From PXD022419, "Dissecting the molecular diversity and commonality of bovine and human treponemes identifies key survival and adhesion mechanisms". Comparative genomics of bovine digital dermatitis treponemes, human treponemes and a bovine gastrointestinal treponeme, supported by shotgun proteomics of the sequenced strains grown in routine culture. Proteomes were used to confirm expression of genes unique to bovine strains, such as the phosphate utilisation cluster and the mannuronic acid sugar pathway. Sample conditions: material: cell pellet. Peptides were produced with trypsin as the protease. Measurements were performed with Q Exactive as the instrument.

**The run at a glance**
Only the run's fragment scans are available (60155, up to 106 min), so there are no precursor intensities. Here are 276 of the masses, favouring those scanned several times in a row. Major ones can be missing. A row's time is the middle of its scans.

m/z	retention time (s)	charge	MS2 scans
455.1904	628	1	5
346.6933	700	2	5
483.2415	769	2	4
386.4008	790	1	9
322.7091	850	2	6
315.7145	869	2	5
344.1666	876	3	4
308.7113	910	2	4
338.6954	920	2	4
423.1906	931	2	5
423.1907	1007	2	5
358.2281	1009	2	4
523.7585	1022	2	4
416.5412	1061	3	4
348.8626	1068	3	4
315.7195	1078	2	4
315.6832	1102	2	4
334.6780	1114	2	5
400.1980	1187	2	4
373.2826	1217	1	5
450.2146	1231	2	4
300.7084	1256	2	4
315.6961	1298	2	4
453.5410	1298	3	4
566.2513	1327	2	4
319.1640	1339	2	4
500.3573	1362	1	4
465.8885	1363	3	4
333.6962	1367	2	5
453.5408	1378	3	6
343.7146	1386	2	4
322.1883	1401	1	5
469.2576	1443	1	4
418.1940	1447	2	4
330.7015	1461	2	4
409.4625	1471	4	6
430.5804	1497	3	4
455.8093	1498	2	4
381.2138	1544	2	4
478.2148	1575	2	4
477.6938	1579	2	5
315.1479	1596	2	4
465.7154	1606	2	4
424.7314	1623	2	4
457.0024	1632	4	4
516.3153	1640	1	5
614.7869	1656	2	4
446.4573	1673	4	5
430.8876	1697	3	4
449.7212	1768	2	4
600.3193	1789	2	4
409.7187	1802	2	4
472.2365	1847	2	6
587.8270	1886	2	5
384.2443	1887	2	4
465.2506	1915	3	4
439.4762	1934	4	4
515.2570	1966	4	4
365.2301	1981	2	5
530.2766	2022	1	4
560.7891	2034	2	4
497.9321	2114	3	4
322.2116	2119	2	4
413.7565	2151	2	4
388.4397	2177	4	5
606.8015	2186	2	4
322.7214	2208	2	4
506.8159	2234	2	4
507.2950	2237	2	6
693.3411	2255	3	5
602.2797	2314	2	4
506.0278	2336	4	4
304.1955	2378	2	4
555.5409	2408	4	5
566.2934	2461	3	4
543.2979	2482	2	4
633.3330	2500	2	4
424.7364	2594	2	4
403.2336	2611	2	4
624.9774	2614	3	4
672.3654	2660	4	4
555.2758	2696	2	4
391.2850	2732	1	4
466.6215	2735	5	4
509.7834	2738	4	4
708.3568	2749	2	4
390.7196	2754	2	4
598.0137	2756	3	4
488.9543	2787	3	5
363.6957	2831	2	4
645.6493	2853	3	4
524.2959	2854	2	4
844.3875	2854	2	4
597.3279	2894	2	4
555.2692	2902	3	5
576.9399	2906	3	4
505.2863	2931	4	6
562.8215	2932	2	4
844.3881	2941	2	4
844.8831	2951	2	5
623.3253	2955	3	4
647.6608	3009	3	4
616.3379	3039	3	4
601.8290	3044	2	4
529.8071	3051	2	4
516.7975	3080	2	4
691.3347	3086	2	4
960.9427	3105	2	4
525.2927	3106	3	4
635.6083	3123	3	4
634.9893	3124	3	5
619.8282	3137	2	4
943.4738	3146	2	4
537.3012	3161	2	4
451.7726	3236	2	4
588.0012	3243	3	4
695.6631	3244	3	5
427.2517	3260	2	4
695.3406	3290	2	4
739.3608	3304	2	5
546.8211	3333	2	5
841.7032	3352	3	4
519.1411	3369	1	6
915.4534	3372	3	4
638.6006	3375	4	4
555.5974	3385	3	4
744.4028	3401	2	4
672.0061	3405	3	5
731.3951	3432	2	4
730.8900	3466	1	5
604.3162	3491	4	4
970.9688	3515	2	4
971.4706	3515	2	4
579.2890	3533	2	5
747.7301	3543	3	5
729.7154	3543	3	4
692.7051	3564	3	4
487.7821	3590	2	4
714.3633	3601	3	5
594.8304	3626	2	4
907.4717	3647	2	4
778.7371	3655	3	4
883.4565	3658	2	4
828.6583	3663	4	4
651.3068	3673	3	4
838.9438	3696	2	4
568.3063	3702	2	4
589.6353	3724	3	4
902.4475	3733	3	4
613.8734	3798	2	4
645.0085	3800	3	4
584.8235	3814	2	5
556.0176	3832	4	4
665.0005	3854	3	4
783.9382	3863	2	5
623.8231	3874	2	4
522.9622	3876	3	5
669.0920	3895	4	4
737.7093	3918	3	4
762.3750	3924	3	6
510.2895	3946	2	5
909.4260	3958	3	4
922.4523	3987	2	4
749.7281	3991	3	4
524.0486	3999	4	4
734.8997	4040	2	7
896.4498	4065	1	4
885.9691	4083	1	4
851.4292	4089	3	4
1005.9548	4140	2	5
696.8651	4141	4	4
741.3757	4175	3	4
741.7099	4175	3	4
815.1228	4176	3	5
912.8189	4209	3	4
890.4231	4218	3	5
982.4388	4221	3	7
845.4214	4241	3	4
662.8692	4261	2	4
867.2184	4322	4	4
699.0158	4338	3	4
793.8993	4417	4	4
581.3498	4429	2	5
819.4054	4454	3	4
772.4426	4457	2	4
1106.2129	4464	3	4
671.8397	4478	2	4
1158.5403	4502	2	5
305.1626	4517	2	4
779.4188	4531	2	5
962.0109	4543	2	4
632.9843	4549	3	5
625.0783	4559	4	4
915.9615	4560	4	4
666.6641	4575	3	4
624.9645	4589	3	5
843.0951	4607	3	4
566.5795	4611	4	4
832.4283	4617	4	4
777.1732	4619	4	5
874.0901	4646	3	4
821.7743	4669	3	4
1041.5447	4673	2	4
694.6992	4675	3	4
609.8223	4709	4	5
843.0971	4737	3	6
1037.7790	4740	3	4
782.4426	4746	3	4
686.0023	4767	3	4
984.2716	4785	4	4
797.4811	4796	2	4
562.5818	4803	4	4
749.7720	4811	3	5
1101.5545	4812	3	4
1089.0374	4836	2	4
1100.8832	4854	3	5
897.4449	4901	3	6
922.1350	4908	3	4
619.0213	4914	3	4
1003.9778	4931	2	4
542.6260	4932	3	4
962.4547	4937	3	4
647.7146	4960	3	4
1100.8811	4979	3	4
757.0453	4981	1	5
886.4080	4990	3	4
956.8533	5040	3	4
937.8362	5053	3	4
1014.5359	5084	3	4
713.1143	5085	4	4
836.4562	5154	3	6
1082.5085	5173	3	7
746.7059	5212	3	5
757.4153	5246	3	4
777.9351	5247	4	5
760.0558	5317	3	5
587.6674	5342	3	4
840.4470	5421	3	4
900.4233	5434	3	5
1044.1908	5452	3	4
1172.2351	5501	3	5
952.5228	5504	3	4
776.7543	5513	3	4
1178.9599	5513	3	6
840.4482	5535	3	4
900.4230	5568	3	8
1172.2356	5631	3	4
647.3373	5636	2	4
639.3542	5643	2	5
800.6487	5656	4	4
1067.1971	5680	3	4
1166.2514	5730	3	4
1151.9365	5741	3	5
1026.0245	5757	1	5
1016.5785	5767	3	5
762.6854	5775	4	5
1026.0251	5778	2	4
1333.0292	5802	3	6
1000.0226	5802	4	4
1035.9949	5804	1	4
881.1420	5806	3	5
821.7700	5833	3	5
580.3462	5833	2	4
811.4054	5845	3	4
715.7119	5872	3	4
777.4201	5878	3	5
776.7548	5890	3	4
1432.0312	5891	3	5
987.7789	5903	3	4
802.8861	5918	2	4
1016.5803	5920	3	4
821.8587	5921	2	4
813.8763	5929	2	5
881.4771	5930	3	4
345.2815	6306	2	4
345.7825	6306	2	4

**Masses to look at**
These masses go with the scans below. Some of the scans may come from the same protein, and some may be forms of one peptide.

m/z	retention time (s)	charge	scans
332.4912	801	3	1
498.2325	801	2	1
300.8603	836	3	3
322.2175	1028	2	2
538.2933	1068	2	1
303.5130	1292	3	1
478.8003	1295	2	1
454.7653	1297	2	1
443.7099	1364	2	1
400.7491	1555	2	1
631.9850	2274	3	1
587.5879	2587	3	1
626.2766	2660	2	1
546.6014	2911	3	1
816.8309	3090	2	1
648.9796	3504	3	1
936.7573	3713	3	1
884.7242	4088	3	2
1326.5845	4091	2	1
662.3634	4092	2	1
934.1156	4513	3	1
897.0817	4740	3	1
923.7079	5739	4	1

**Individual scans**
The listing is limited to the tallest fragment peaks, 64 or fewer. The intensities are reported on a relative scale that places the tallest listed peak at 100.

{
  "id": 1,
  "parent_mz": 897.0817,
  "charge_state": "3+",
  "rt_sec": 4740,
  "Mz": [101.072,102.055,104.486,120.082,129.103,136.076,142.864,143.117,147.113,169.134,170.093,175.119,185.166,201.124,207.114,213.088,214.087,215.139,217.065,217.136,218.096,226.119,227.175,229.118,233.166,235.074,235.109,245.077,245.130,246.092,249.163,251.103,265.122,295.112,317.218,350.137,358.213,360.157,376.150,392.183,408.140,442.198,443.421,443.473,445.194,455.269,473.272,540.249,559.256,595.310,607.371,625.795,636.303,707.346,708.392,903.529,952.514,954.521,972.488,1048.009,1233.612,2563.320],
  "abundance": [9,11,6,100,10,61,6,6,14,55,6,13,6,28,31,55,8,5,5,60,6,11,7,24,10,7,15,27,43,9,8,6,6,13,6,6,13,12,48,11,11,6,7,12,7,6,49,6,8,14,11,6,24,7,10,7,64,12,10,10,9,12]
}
Explained peaks: 120.082 [F immonium]; 952.514 [y8]; 136.076 [Y immonium]; 217.136 [a2]; 376.150 [internal YPD]; 245.130 [b2]; 636.303 [internal PDYLF]; 595.310 [y5]; 147.113 [y1]; 358.213 [internal PFL]; 360.157 [b3]; 102.055 [E immonium]; 392.183 [internal DYL]; 408.140 [internal DEY]; 129.103 [y1-H2O]; 708.392 [y6]; 101.072 [Q immonium]; 350.137 [internal YDA]; 317.218 [y3]
Ranked matches: {"LMDEYPDYLFM[Oxidation]SSQPFLYDAVK via the M+1 peak": "good"}

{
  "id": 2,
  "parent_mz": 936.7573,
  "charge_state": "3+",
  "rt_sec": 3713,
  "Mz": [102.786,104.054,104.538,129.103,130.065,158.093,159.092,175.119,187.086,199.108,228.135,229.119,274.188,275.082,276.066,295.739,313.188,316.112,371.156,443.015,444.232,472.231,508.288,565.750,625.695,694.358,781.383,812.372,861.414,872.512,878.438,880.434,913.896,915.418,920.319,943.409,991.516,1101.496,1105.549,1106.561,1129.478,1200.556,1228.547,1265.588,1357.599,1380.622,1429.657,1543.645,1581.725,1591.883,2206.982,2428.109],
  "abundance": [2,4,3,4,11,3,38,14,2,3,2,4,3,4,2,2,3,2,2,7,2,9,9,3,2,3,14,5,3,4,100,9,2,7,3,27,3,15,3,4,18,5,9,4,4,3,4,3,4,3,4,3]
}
Explained peaks: 878.438 [y8]; 159.092 [W immonium]; 943.409 [b8]; 1129.478 [b9]; 1101.496 [a9]; 175.119 [y1]; 781.383 [y7]; 1228.547 [b10]; 472.231 [b3]; 508.288 [y4]; 915.418 [a8]; 1200.556 [a10]; 812.372 [b7]; 275.082 [internal C[Carbamidomethyl]N]; 1357.599 [b11]; 1265.588 [y11]; 104.054 [M immonium]; 229.119 [internal VE]; 1106.561 [y10 M+1]; 1543.645 [b13]; 1105.549 [y10]; 274.188 [y2]; 1380.622 [y12]; 861.414 [y8-NH3]; 694.358 [y6]; 158.093 [y1-NH3]; 991.516 [y9]; 371.156 [internal PSGE]; 228.135 [internal NL]; 444.232 [a3]; 316.112 [internal EAD]; 276.066 [internal DC[Carbamidomethyl]]
Ranked matches: {"RWEPEGGMWVEADC[Carbamidomethyl]NLPSGESFVR": "firm"}

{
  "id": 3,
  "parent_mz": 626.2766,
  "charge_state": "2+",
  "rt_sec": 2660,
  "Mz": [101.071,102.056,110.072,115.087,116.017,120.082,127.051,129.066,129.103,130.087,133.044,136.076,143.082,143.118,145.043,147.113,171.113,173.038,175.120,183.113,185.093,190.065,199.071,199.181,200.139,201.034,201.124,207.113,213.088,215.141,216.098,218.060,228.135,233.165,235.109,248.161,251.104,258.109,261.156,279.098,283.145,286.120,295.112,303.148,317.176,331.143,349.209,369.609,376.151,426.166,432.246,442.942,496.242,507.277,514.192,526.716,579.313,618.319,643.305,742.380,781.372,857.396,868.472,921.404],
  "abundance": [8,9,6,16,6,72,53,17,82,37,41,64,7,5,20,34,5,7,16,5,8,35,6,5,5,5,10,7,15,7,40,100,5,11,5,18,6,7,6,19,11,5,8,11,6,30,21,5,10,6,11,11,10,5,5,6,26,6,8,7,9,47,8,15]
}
Explained peaks: 218.060 [b2]; 129.103 [y1-H2O]; 120.082 [F immonium]; 136.076 [Y immonium]; 133.044 [a1]; 130.087 [y1-NH3]; 190.065 [a2]; 147.113 [y1]; 331.143 [b3]; 579.313 [y5-CH4SO]; 349.209 [y3]; 279.098 [internal DY]; 248.161 [y2]; 921.404 [y7]; 303.148 [a3]; 432.246 [y4-CH4SO]; 496.242 [y4]; 295.112 [internal FM[Oxidation]]; 742.380 [y6-CH4SO]; 426.166 [internal DYF]; 251.104 [internal DY-CO]; 171.113 [internal GI]; 143.118 [internal GI-CO]
Ranked matches: {"C[Carbamidomethyl]GIDYFM[Oxidation]TTK": "firm"}

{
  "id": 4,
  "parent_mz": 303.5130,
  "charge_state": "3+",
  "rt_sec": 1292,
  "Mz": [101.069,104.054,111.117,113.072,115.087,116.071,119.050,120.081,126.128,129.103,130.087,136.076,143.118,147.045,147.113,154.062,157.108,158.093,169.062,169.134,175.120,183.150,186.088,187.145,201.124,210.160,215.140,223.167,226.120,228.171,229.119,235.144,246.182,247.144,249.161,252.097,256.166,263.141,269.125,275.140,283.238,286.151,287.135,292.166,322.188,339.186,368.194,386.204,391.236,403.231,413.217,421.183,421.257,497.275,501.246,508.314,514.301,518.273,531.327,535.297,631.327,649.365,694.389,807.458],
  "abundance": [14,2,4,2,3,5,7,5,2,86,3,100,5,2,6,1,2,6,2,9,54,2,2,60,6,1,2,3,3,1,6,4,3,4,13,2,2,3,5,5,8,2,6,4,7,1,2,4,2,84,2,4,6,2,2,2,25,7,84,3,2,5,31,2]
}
Explained peaks: 136.076 [Y immonium]; 531.327 [y4]; 403.231 [y3]; 187.145 [a2]; 175.120 [y1]; 694.389 [y5]; 514.301 [y4-NH3]; 158.093 [y1-NH3]; 229.119 [internal VE]; 287.135 [y2-NH3]; 201.124 [internal VE-CO]; 292.166 [internal YK]; 386.204 [y3-NH3]; 286.151 [y2-H2O]; 157.108 [y1-H2O]; 215.140 [b2]; 391.236 [internal YKV]; 339.186 [y5-NH3²⁺]; 228.171 [internal KV]
Ranked matches: {"TLYKVER": "firm"}

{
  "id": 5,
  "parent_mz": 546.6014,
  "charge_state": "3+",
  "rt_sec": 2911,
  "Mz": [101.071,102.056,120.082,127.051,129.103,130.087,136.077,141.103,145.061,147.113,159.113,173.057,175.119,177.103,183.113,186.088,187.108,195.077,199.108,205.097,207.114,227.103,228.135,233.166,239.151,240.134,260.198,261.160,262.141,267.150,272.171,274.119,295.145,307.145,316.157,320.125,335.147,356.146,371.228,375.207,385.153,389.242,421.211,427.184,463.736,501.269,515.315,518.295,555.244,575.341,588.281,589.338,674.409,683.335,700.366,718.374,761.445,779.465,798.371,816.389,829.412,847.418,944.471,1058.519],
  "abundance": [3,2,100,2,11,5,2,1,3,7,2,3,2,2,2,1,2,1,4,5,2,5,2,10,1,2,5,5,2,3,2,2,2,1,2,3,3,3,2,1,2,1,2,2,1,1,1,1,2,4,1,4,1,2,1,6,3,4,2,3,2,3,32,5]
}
Explained peaks: 120.082 [F immonium]; 944.471 [y8]; 129.103 [y1-H2O]; 233.166 [internal FL-CO]; 147.113 [y1]; 718.374 [y6]; 1058.519 [y9]; 261.160 [internal FL]; 205.097 [internal GF]; 130.087 [y1-NH3]; 227.103 [internal PE]; 199.108 [internal PE-CO]; 589.338 [y5]; 320.125 [b3]; 267.150 [internal FF-CO]; 847.418 [y7]; 101.071 [Q immonium]; 356.146 [internal PEE]; 145.061 [a2]; 173.057 [b2]; 228.135 [internal LN]; 683.335 [internal PEEAQK]; 262.141 [y2]; 187.108 [y3-NH3²⁺]; 177.103 [internal GF-CO]; 427.184 [internal PEEA]; 102.056 [E immonium]; 295.145 [internal FF]; 555.244 [internal PEEAQ]; 829.412 [y7-H2O]; 501.269 [y4-NH3]; 463.736 [y8-H2O²⁺]; 700.366 [y6-H2O]; 518.295 [y4]; 375.207 [internal FLN]
Ranked matches: {"DGFFLNPEEAQKDK": "firm"}
Further peaks fit a co-eluting peptide: QGFSVSVELK, charge 2, m/z 547.30; its peaks: 186.088 [b2]; 260.198 [y2]; 389.242 [y3]; 575.341 [y5]; 674.409 [y6]; 761.445 [y7]

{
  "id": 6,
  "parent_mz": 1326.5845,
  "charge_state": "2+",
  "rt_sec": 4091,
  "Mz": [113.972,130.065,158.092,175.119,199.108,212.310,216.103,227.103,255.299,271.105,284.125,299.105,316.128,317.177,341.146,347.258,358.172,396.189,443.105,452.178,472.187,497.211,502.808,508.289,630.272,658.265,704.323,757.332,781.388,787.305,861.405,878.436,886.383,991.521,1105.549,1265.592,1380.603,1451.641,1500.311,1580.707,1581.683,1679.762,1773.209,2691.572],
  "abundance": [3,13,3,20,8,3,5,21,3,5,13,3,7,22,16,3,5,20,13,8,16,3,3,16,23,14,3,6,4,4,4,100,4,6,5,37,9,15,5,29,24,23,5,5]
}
Against scan 2, this peptide measures about 156.10 Da lighter. The peaks in common include that scan's y1, y4, y7, y8, y9, y10, y11 and y12. Shifted by that mass: scan 2's b3 to 316.128 (b2 here), b8 to 787.305 (b7 here).
Explained peaks: 878.436 [y8]; 1265.592 [y11]; 1580.707 [y14]; 1679.762 [y15]; 227.103 [internal EP]; 175.119 [y1]; 508.289 [y4]; 472.187 [internal PEGGM]; 341.146 [internal PEGG]; 1451.641 [y13]; 658.265 [internal PEGGMW]; 284.125 [internal PEG]; 1380.603 [y12]; 199.108 [internal EP-CO]; 316.128 [b2]; 991.521 [y9]; 1105.549 [y10]; 781.388 [y7]; 861.405 [y8-NH3]; 787.305 [b7]; 158.092 [y1-NH3]
Ranked matches: {"WEPEGGMWVEADC[Carbamidomethyl]NLPSGESFVR": "firm"}

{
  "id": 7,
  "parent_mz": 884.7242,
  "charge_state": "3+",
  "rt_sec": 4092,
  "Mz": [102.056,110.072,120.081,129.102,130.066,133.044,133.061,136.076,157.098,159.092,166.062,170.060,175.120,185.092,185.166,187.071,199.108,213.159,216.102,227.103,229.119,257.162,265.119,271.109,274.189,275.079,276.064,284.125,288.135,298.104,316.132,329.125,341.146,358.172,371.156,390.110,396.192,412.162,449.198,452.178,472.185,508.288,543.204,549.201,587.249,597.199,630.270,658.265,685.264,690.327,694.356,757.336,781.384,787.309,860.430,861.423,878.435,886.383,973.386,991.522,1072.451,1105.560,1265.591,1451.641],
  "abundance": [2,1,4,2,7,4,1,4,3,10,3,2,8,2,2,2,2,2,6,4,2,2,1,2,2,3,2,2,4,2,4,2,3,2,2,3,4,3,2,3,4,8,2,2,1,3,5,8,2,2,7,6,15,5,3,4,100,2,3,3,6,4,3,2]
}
The same neutral mass as scan 6, at another charge and at about the same time. Recurring here: scan 6's y1, y4, y7, y8, y9, y10, y11 and y13.
Explained peaks: 878.435 [y8]; 781.384 [y7]; 159.092 [W immonium]; 175.120 [y1]; 508.288 [y4]; 658.265 [internal PEGGMW]; 694.356 [y6]; 1072.451 [b9]; 787.309 [b7]; 861.423 [y8-NH3]; 120.081 [F immonium]; 472.185 [internal PEGGM]; 288.135 [a2]; 1105.560 [y10]; 227.103 [internal EP]; 316.132 [b2]; 133.044 [C(cam) immonium]; 973.386 [b8]; 860.430 [y8-H2O]; 341.146 [internal PEGG]; 275.079 [internal C[Carbamidomethyl]N]; 1265.591 [y11]; 157.098 [internal PS-CO]; 991.522 [y9]; 390.110 [internal DC[Carbamidomethyl]N]; 276.064 [internal DC[Carbamidomethyl]]; 371.156 [internal PSGE]; 199.108 [internal EP-CO]; 102.056 [E immonium]; 229.119 [internal VE]; 185.092 [internal PS]; 257.162 [y2-NH3]; 1451.641 [y13]; 187.071 [internal EG]; 284.125 [internal PEG]; 274.189 [y2]
Ranked matches: {"WEPEGGMWVEADC[Carbamidomethyl]NLPSGESFVR": "firm"}

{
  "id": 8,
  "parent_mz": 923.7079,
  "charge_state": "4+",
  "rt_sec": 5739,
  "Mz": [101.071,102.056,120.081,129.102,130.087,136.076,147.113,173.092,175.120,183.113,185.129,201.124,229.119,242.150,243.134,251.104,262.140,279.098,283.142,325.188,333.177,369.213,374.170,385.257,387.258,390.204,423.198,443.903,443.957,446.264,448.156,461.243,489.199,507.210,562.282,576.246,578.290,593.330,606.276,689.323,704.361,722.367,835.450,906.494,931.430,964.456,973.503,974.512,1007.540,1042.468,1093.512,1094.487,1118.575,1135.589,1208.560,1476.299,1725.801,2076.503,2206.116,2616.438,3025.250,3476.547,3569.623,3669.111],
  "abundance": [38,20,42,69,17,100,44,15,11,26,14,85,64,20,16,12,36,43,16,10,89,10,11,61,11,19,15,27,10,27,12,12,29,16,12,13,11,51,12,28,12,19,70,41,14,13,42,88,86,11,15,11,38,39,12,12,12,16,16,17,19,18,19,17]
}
Explained peaks: 136.076 [Y immonium]; 333.177 [y3]; 1007.540 [y9]; 201.124 [a2]; 835.450 [y7]; 129.102 [y1-H2O]; 229.119 [b2]; 593.330 [y5]; 147.113 [y1]; 279.098 [internal YD]; 120.081 [F immonium]; 906.494 [y8]; 1135.589 [y10]; 1118.575 [y10-NH3]; 101.071 [Q immonium]; 262.140 [y2]; 489.199 [b4-H2O]; 689.323 [b6-H2O]; 446.264 [y4]; 242.150 [internal QI]; 102.056 [a1]; 722.367 [y6]; 390.204 [internal LEF]; 130.087 [y1-NH3]; 507.210 [b4]; 243.134 [internal IE]; 1093.512 [b9]; 173.092 [internal TA]; 185.129 [internal AL]; 964.456 [b8]; 606.276 [b5]; 461.243 [internal ALEF]; 704.361 [y6-H2O]; 251.104 [internal YD-CO]; 374.170 [b3-H2O]
Ranked matches: {"EVYDVTKEEYEQIEKDC[Carbamidomethyl]TALLQTALEFIADK": "firm"}

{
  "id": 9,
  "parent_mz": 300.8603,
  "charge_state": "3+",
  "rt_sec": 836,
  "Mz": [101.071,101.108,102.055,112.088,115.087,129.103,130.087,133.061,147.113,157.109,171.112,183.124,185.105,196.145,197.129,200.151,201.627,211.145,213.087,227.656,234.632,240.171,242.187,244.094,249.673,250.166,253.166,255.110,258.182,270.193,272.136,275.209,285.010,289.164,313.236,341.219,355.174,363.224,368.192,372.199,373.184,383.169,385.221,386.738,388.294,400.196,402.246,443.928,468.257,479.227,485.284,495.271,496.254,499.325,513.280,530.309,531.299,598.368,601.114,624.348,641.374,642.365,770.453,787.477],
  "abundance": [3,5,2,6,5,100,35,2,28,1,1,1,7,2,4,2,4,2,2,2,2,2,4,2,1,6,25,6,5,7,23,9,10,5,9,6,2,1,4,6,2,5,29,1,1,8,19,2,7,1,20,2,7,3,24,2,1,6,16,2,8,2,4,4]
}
Explained peaks: 129.103 [y1-H2O]; 130.087 [y1-NH3]; 385.221 [b3]; 147.113 [y1]; 253.166 [b2-NH3]; 513.280 [b4]; 485.284 [a4]; 275.209 [y2]; 400.196 [internal RDQ]; 270.193 [b2]; 496.254 [b4-NH3]; 112.088 [R-NH3 immonium]; 250.166 [y4-NH3²⁺]; 258.182 [y2-NH3]; 101.108 [K immonium]; 787.477 [y6]; 770.453 [y6-NH3]; 368.192 [b3-NH3]; 101.071 [Q immonium]; 499.325 [y4-NH3]; 495.271 [b4-H2O]; 388.294 [y3]
Ranked matches: {"IRDQLKK": "firm"}

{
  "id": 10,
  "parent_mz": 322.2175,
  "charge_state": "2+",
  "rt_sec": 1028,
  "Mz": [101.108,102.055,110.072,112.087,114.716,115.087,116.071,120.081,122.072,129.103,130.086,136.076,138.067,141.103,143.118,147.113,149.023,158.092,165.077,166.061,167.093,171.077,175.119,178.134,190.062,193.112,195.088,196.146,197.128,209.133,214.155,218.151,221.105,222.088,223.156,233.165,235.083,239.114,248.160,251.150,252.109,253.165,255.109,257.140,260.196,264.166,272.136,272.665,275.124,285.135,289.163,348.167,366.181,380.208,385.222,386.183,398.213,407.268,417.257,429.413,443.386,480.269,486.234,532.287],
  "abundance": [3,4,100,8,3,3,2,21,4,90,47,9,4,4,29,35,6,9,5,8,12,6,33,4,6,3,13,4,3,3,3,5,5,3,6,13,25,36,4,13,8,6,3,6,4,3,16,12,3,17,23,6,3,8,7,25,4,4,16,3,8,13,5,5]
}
Explained peaks: none
Ranked matches: not identified

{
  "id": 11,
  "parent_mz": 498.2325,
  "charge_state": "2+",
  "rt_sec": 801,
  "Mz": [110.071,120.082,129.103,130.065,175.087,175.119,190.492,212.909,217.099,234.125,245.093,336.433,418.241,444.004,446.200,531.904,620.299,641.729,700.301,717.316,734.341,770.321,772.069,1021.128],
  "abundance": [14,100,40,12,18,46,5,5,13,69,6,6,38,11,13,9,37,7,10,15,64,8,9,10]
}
Explained peaks: 120.082 [F immonium]; 234.125 [a2]; 734.341 [y6]; 175.119 [y1]; 418.241 [y3]; 620.299 [y5]; 717.316 [y6-NH3]; 245.093 [b2-NH3]
Ranked matches: {"NFNSDKDR": "firm"}

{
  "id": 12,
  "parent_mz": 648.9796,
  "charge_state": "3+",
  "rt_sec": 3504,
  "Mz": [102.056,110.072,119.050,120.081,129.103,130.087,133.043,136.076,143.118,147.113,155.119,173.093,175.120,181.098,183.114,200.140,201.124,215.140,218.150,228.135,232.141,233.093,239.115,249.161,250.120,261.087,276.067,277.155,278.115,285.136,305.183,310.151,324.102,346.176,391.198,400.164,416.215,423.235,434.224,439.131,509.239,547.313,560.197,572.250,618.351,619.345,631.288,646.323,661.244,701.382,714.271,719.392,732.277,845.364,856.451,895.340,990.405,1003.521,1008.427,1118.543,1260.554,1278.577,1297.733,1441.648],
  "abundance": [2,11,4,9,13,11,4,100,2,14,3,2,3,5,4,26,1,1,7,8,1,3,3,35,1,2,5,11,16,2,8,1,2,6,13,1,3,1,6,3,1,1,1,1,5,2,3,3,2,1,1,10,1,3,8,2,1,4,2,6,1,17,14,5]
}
Explained peaks: 136.076 [Y immonium]; 249.161 [a2]; 200.140 [y2-H2O]; 1278.577 [y11]; 278.115 [internal YN]; 147.113 [y1]; 129.103 [y1-H2O]; 391.198 [b3]; 130.087 [y1-NH3]; 110.072 [H immonium]; 277.155 [b2]; 719.392 [y7]; 120.081 [F immonium]; 305.183 [y3]; 228.135 [internal NL]; 856.451 [y8]; 218.150 [y2]; 1118.543 [y10]; 434.224 [y4]; 618.351 [y6]; 276.067 [internal C[Carbamidomethyl]D]; 1441.648 [y12]; 1003.521 [y9]; 133.043 [C(cam) immonium]; 439.131 [internal YC[Carbamidomethyl]D]; 239.115 [internal HT]; 416.215 [y4-H2O]; 631.288 [y11-NH3²⁺]; 324.102 [internal YC[Carbamidomethyl]]; 102.056 [E immonium]; 285.136 [internal FH]; 173.093 [internal TA]; 400.164 [internal DFH]; 250.120 [internal YN-CO]; 547.313 [y5]; 423.235 [internal HTAI]; 310.151 [internal HTA]; 201.124 [y2-NH3]; 560.197 [internal C[Carbamidomethyl]DFH]; 1260.554 [y11-H2O]; 701.382 [y7-H2O]
Ranked matches: {"IYNLYC[Carbamidomethyl]DFHTAIESAK": "firm"}

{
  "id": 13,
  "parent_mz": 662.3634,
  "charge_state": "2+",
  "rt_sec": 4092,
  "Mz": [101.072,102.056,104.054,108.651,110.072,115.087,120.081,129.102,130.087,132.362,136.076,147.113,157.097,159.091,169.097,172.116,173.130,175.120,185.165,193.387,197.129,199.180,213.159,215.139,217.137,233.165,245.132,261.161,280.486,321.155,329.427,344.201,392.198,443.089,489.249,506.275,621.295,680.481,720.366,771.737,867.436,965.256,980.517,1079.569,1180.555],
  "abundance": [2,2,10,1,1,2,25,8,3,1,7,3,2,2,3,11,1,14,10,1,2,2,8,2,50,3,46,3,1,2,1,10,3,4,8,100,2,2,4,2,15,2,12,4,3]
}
Explained peaks: 506.275 [y4]; 217.137 [a2]; 245.132 [b2]; 120.081 [F immonium]; 867.436 [y7]; 175.120 [y1]; 980.517 [y8]; 104.054 [M immonium]; 344.201 [b3]; 185.165 [internal LV-CO]; 213.159 [internal LV]; 489.249 [y4-NH3]; 136.076 [Y immonium]; 1079.569 [y9]; 720.366 [y6]; 233.165 [internal LF-CO]; 169.097 [internal PA]; 392.198 [y3-NH3]; 261.161 [internal LF]; 321.155 [y2-NH3]; 621.295 [y5]
Ranked matches: {"MLVLFVDPAYR": "firm"}

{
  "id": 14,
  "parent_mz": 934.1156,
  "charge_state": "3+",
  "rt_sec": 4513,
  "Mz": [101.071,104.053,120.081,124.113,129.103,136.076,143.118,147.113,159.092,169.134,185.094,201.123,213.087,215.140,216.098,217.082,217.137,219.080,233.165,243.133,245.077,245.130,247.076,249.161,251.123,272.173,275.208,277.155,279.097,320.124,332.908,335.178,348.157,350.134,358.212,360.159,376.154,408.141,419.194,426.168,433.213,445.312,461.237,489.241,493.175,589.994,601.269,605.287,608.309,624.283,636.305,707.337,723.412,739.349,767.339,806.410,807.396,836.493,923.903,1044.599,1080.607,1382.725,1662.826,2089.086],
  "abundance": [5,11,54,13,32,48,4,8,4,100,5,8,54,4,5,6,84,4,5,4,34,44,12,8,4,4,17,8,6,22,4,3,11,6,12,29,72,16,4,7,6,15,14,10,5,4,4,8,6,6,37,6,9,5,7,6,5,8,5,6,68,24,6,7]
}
Explained peaks: 217.137 [a2]; 376.154 [internal YPD]; 1080.607 [y9]; 120.081 [F immonium]; 136.076 [Y immonium]; 245.130 [b2]; 636.305 [internal PDYLF]; 129.103 [y1-H2O]; 360.159 [b3]; 1382.725 [y12]; 275.208 [y2]; 408.141 [internal DEY]; 445.312 [y4]; 358.212 [internal PFL]; 104.053 [M immonium]; 723.412 [y6]; 836.493 [y7]; 147.113 [y1]; 767.339 [internal PDYLFM]; 350.134 [internal YDA]; 707.337 [internal PFLYDA]; 101.071 [Q immonium]
Ranked matches: {"LMDEYPDYLFMSSQPFLYDAVKK": "good"}

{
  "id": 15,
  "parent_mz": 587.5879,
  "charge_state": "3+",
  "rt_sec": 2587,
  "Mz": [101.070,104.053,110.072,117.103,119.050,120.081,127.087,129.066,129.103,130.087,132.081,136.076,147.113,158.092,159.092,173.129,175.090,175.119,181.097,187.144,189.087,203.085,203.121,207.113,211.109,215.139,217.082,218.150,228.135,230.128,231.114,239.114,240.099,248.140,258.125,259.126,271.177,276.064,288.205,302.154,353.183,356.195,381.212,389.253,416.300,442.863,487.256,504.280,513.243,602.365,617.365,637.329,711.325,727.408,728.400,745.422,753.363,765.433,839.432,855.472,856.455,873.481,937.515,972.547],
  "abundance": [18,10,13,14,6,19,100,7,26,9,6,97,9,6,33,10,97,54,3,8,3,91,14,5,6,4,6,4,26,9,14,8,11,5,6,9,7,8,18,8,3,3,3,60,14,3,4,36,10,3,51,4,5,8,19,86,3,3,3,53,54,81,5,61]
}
Explained peaks: 136.076 [Y immonium]; 129.103 [y1-H2O]; 416.300 [y3]; 147.113 [y1]; 130.087 [y1-NH3]; 765.433 [y6]; 602.365 [y5]
Ranked matches: {"YC[Carbamidomethyl]DC[Carbamidomethyl]YAYYADLRK": "good"}

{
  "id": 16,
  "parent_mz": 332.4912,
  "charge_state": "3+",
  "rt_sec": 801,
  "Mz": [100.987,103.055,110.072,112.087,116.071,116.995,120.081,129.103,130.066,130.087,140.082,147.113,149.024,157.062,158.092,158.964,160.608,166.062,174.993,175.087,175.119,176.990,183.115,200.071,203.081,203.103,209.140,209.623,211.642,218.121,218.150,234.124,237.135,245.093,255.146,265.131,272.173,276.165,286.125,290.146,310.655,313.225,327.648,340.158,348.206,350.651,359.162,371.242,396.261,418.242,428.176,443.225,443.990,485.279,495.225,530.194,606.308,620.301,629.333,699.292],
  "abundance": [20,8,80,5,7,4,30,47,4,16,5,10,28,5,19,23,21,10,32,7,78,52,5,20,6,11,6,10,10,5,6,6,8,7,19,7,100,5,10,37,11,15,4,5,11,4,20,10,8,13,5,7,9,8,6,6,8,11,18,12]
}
Same neutral mass as scan 11, in a different charge state and at about the same time. Recurring here: that scan's y1, y3 and y5.
Explained peaks: 175.119 [y1]; 290.146 [y2]; 120.081 [F immonium]; 359.162 [y6-NH3²⁺]; 158.092 [y1-NH3]; 418.242 [y3]; 310.655 [y5²⁺]; 620.301 [y5]; 209.623 [y3²⁺]; 245.093 [b2-NH3]; 234.124 [a2]; 112.087 [R-NH3 immonium]
Ranked matches: {"NFNSDKDR": "good"}

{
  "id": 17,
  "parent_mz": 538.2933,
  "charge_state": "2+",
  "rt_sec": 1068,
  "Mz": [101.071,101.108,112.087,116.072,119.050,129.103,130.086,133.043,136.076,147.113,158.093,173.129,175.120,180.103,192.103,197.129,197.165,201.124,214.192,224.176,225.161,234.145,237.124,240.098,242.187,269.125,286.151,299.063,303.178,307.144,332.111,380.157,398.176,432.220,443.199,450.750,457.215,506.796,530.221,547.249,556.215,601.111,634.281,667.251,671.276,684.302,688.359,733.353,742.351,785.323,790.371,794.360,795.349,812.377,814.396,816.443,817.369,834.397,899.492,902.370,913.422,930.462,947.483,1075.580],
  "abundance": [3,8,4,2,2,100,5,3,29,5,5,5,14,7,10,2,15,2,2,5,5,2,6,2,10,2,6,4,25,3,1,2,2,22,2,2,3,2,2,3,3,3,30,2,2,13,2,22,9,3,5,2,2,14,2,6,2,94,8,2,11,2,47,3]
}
Explained peaks: 834.397 [y7]; 947.483 [y8]; 634.281 [y5]; 303.178 [y2]; 733.353 [y6]; 432.220 [y3]; 175.120 [y1]; 242.187 [b2]; 101.108 [a1]; 286.151 [y2-NH3]; 158.093 [y1-NH3]; 225.161 [b2-NH3]; 224.176 [b2-H2O]; 173.129 [internal TV-CO]; 112.087 [R-NH3 immonium]; 547.249 [y4]; 101.071 [Q immonium]; 1075.580 [precursor]; 530.221 [y4-NH3]; 201.124 [internal TV]; 214.192 [a2]; 930.462 [y8-NH3]; 817.369 [y7-NH3]; 332.111 [internal SDE]
Ranked matches: {"KLTVSDEQR": "firm"}

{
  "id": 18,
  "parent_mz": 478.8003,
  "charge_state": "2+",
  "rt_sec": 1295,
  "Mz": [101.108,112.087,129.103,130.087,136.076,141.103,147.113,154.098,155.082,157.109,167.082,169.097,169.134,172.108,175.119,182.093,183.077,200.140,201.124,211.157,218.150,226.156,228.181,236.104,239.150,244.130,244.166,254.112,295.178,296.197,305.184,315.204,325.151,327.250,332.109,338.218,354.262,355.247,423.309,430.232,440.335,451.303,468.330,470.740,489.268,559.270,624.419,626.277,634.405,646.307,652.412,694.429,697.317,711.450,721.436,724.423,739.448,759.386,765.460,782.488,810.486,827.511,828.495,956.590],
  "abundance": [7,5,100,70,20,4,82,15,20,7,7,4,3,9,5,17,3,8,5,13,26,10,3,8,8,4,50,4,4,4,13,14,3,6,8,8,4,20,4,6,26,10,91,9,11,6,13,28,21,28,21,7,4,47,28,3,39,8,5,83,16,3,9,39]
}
Explained peaks: 129.103 [y1-H2O]; 468.330 [b4]; 782.488 [a8]; 147.113 [y1]; 130.087 [y1-NH3]; 711.450 [a7]; 739.448 [b7]; 956.590 [precursor]; 721.436 [b7-H2O]; 218.150 [y2]; 440.335 [a4]; 634.405 [b6-H2O]; 652.412 [b6]; 355.247 [b3]; 810.486 [b8]; 624.419 [a6]; 305.184 [y3]; 489.268 [y5]; 451.303 [b4-NH3]; 226.156 [b4-NH3²⁺]; 338.218 [b3-NH3]; 200.140 [y2-H2O]; 239.150 [b2-NH3]; 101.108 [K immonium]; 327.250 [a3]; 112.087 [R-NH3 immonium]; 201.124 [y2-NH3]; 228.181 [a2]
Ranked matches: {"RVVLPSSAK": "firm"}
Further peaks fit a co-eluting peptide: QALSEDAPK, charge 2, m/z 479.75; its peaks: 244.166 [y2]; 315.204 [y3]; 430.232 [y4]; 559.270 [y5]; 646.307 [y6]; 759.386 [y7]

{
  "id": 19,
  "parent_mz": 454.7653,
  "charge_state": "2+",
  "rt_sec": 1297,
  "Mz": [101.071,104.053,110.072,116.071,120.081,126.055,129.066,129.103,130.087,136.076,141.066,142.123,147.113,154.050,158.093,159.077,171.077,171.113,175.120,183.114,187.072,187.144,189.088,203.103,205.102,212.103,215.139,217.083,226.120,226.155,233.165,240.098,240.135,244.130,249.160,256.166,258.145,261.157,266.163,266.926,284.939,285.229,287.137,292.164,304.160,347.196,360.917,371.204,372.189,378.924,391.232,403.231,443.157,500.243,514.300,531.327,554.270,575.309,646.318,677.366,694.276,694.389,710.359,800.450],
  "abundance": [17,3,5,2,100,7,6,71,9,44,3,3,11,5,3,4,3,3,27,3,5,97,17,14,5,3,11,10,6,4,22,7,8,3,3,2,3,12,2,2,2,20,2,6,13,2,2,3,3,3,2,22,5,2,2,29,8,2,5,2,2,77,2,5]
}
The same neutral mass as scan 4, in a different charge state and at about the same time. The peaks in common include scan 4's b2, y1, y3, y4 and y5.
Explained peaks: 187.144 [a2]; 694.389 [y5]; 136.076 [Y immonium]; 531.327 [y4]; 175.120 [y1]; 403.231 [y3]; 304.160 [y2]; 215.139 [b2]; 292.164 [internal YK]; 158.093 [y1-NH3]; 391.232 [internal YKV]; 287.137 [y2-NH3]; 514.300 [y4-NH3]; 677.366 [y5-NH3]; 266.163 [y4²⁺]
Ranked matches: {"TLYKVER": "firm"}

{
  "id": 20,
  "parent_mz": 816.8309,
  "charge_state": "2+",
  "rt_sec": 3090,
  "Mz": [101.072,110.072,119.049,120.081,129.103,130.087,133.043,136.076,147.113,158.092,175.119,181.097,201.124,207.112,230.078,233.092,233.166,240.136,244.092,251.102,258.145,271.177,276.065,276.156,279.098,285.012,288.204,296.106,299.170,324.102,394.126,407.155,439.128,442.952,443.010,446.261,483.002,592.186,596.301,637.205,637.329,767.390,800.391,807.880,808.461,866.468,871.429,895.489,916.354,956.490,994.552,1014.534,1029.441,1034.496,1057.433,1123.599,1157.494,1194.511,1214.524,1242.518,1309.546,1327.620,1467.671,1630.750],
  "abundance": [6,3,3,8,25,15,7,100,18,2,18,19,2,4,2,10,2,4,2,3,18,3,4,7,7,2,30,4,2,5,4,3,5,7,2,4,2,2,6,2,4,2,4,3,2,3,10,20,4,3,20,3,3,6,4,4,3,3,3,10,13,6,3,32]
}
Explained peaks: 136.076 [Y immonium]; 288.204 [y2]; 175.119 [y1]; 1309.546 [y10]; 871.429 [y7]; 133.043 [C(cam) immonium]; 1034.496 [y8]; 324.102 [b2]; 439.128 [b3]; 296.106 [a2]; 637.329 [y5]; 800.391 [y6]; 1194.511 [y9]; 271.177 [y2-NH3]; 158.092 [y1-NH3]
Ranked matches: {"YC[Carbamidomethyl]DC[Carbamidomethyl]YAYYADLR": "firm"}

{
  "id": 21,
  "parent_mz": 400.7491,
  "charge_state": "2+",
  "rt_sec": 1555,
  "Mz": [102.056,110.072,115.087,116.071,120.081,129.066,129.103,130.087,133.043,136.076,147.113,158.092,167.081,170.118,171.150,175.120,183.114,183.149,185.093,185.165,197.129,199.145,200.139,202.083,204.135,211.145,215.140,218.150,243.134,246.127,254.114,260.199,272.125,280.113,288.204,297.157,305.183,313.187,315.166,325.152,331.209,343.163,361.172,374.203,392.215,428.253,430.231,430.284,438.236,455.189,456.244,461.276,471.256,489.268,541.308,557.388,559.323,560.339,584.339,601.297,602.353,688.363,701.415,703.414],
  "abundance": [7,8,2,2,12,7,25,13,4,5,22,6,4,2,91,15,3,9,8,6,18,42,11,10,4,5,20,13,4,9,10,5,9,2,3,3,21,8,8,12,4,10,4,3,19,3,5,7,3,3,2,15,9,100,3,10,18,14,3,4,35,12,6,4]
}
Compared with scan 18, this peptide measures about 156.10 Da lighter. Shared peaks include scan 18's y1, y2, y3 and y5. Shifted by that mass: scan 18's b3 to 199.145 (b2 here).
Explained peaks: 489.268 [y5]; 171.150 [a2]; 199.145 [b2]; 602.353 [y6]; 129.103 [y1-H2O]; 147.113 [y1]; 305.183 [y3]; 392.215 [y4]; 218.150 [y2]; 130.087 [y1-NH3]; 200.139 [y2-H2O]; 254.114 [internal PSS-H2O]; 343.163 [internal PSSA]; 272.125 [internal PSS]; 471.256 [y5-H2O]; 183.149 [internal LP-CO]; 185.093 [internal PS]; 701.415 [y7]; 211.145 [internal LP]; 167.081 [internal PS-H2O]; 584.339 [y6-H2O]; 374.203 [y4-H2O]
Ranked matches: {"VVLPSSAK": "firm"}

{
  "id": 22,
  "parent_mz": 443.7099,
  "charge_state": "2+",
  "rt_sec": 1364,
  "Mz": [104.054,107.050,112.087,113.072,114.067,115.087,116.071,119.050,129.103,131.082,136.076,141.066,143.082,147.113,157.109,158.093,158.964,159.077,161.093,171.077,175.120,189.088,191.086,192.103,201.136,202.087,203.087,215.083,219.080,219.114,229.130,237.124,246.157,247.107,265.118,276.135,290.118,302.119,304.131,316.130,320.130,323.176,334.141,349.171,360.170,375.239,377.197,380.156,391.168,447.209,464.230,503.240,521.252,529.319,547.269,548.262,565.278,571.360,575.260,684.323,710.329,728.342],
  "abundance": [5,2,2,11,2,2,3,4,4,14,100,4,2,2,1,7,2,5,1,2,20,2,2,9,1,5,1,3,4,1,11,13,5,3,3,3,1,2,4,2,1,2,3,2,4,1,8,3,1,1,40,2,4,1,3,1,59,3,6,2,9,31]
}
Explained peaks: 136.076 [Y immonium]; 565.278 [y5]; 464.230 [y4]; 728.342 [y6]; 175.120 [y1]; 131.082 [a2]; 237.124 [internal TY-CO]; 229.130 [y2-NH3]; 710.329 [y6-H2O]; 377.197 [y3]; 158.093 [y1-NH3]; 159.077 [b2]; 104.054 [M immonium]; 246.157 [y2]; 360.170 [y3-NH3]; 141.066 [b2-H2O]; 219.080 [internal SM]; 304.131 [b3-H2O]; 547.269 [y5-H2O]; 265.118 [internal TY]; 247.107 [internal TY-H2O]; 302.119 [internal TSM-H2O]; 191.086 [internal SM-CO]; 112.087 [R-NH3 immonium]; 189.088 [internal TS]; 171.077 [internal TS-H2O]; 157.109 [y1-H2O]; 290.118 [internal SMA]; 203.087 [internal MA]; 391.168 [internal TSMA]; 320.130 [internal TSM]; 161.093 [internal TS-CO]
Ranked matches: {"GTYTSMAR": "firm"}

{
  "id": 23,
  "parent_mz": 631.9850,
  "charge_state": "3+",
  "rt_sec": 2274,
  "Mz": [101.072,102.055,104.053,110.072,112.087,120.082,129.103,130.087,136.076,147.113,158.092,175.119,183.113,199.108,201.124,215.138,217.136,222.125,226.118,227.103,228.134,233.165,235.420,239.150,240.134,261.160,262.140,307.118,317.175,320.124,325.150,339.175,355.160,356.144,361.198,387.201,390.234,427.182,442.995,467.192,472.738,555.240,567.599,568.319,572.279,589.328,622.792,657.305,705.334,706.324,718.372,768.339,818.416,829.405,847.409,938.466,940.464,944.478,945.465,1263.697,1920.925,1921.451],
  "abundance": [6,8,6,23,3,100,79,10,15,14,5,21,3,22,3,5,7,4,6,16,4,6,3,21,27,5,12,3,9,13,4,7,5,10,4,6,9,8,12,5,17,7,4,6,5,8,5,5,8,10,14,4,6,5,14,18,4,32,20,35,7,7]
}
Relative to scan 5, this peptide measures about 256.15 Da heavier. The peaks in common include that scan's y1, y2, y5, y6, y7 and y8.
Explained peaks: 120.082 [F immonium]; 129.103 [y1-H2O]; 944.478 [y8]; 240.134 [b2-NH3]; 199.108 [internal PE-CO]; 239.150 [b2-H2O]; 472.738 [y8²⁺]; 227.103 [internal PE]; 718.372 [y6]; 847.409 [y7]; 147.113 [y1]; 320.124 [internal DGF]; 262.140 [y2]; 356.144 [internal PEE]; 706.324 [b6-NH3]; 130.087 [y1-NH3]; 390.234 [y3]; 705.334 [b6-H2O]; 589.328 [y5]; 102.055 [E immonium]; 427.182 [internal PEEA]; 555.240 [internal PEEAQ]; 101.072 [a1]; 818.416 [b7-H2O]; 233.165 [internal FL-CO]; 261.160 [internal FL]; 355.160 [b3-NH3]; 829.405 [y7-H2O]; 467.192 [internal DGFF]; 228.134 [internal LN]
Ranked matches: {"QKDGFFLNPEEAQKDK": "good"}

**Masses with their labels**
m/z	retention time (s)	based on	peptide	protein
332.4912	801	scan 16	NFNSDKDR	Alpha-mannosidase (A0AAE6ISU0)
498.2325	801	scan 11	NFNSDKDR	Alpha-mannosidase (A0AAE6ISU0)
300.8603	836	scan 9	IRDQLKK	Alpha-mannosidase (A0AAE6ISU0)
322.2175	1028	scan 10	no label	-
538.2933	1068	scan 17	KLTVSDEQR	Alpha-mannosidase (A0AAE6ISU0)
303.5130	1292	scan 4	TLYKVER	Alpha-mannosidase (A0AAE6ISU0)
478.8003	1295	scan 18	RVVLPSSAK	Alpha-mannosidase (A0AAE6ISU0)
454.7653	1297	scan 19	TLYKVER	Alpha-mannosidase (A0AAE6ISU0)
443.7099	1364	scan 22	GTYTSMAR	Alpha-mannosidase (A0AAE6ISU0)
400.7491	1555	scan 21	VVLPSSAK	Alpha-mannosidase (A0AAE6ISU0)
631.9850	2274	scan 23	QKDGFFLNPEEAQKDK	Alpha-mannosidase (A0AAE6ISU0)
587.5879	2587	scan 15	YC[Carbamidomethyl]DC[Carbamidomethyl]YAYYADLRK	N-acetyltransferase domain-containing protein (A0A0B7GXI5)
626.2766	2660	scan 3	C[Carbamidomethyl]GIDYFM[Oxidation]TTK	Alpha-mannosidase (A0AAE6ISU0)
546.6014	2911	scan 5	DGFFLNPEEAQKDK	Alpha-mannosidase (A0AAE6ISU0)
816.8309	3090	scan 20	YC[Carbamidomethyl]DC[Carbamidomethyl]YAYYADLR	N-acetyltransferase domain-containing protein (A0A0B7GXI5)
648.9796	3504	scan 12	IYNLYC[Carbamidomethyl]DFHTAIESAK	Alpha-mannosidase (A0AAE6ISU0)
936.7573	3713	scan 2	RWEPEGGMWVEADC[Carbamidomethyl]NLPSGESFVR	Alpha-mannosidase (A0AAE6ISU0)
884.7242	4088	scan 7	WEPEGGMWVEADC[Carbamidomethyl]NLPSGESFVR	Alpha-mannosidase (A0AAE6ISU0)
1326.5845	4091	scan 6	WEPEGGMWVEADC[Carbamidomethyl]NLPSGESFVR	Alpha-mannosidase (A0AAE6ISU0)
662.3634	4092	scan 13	MLVLFVDPAYR	N-acetyltransferase domain-containing protein (A0A0B7GXI5)
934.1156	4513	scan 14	LMDEYPDYLFMSSQPFLYDAVKK	Alpha-mannosidase (A0AAE6ISU0)
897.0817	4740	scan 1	LMDEYPDYLFM[Oxidation]SSQPFLYDAVK via the M+1 peak	Alpha-mannosidase (A0AAE6ISU0)
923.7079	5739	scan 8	EVYDVTKEEYEQIEKDC[Carbamidomethyl]TALLQTALEFIADK	Alpha-mannosidase (A0AAE6ISU0)

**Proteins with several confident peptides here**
- Scans 1, 2, 3, 4, 5, 6, 7, 8, 9, 11, 12, 14, 16, 17, 18, 19, 21, 22 and 23: 16 peptides of Alpha-mannosidase (FUT82_03790, A0AAE6ISU0, Treponema phagedenis). These scans cover residues 10-24, 30-45, 50-57, 118-126, 157-172, 219-225, 269-291, 308-331, 370-379, 519-526 and 583-613 of its 1040 residues.
- Scans 13, 15 and 20: 3 peptides of N-acetyltransferase domain-containing protein (FUT82_12740, A0A0B7GXI5, Treponema phagedenis). These scans cover residues 169-181 and 308-318 of its 376 residues.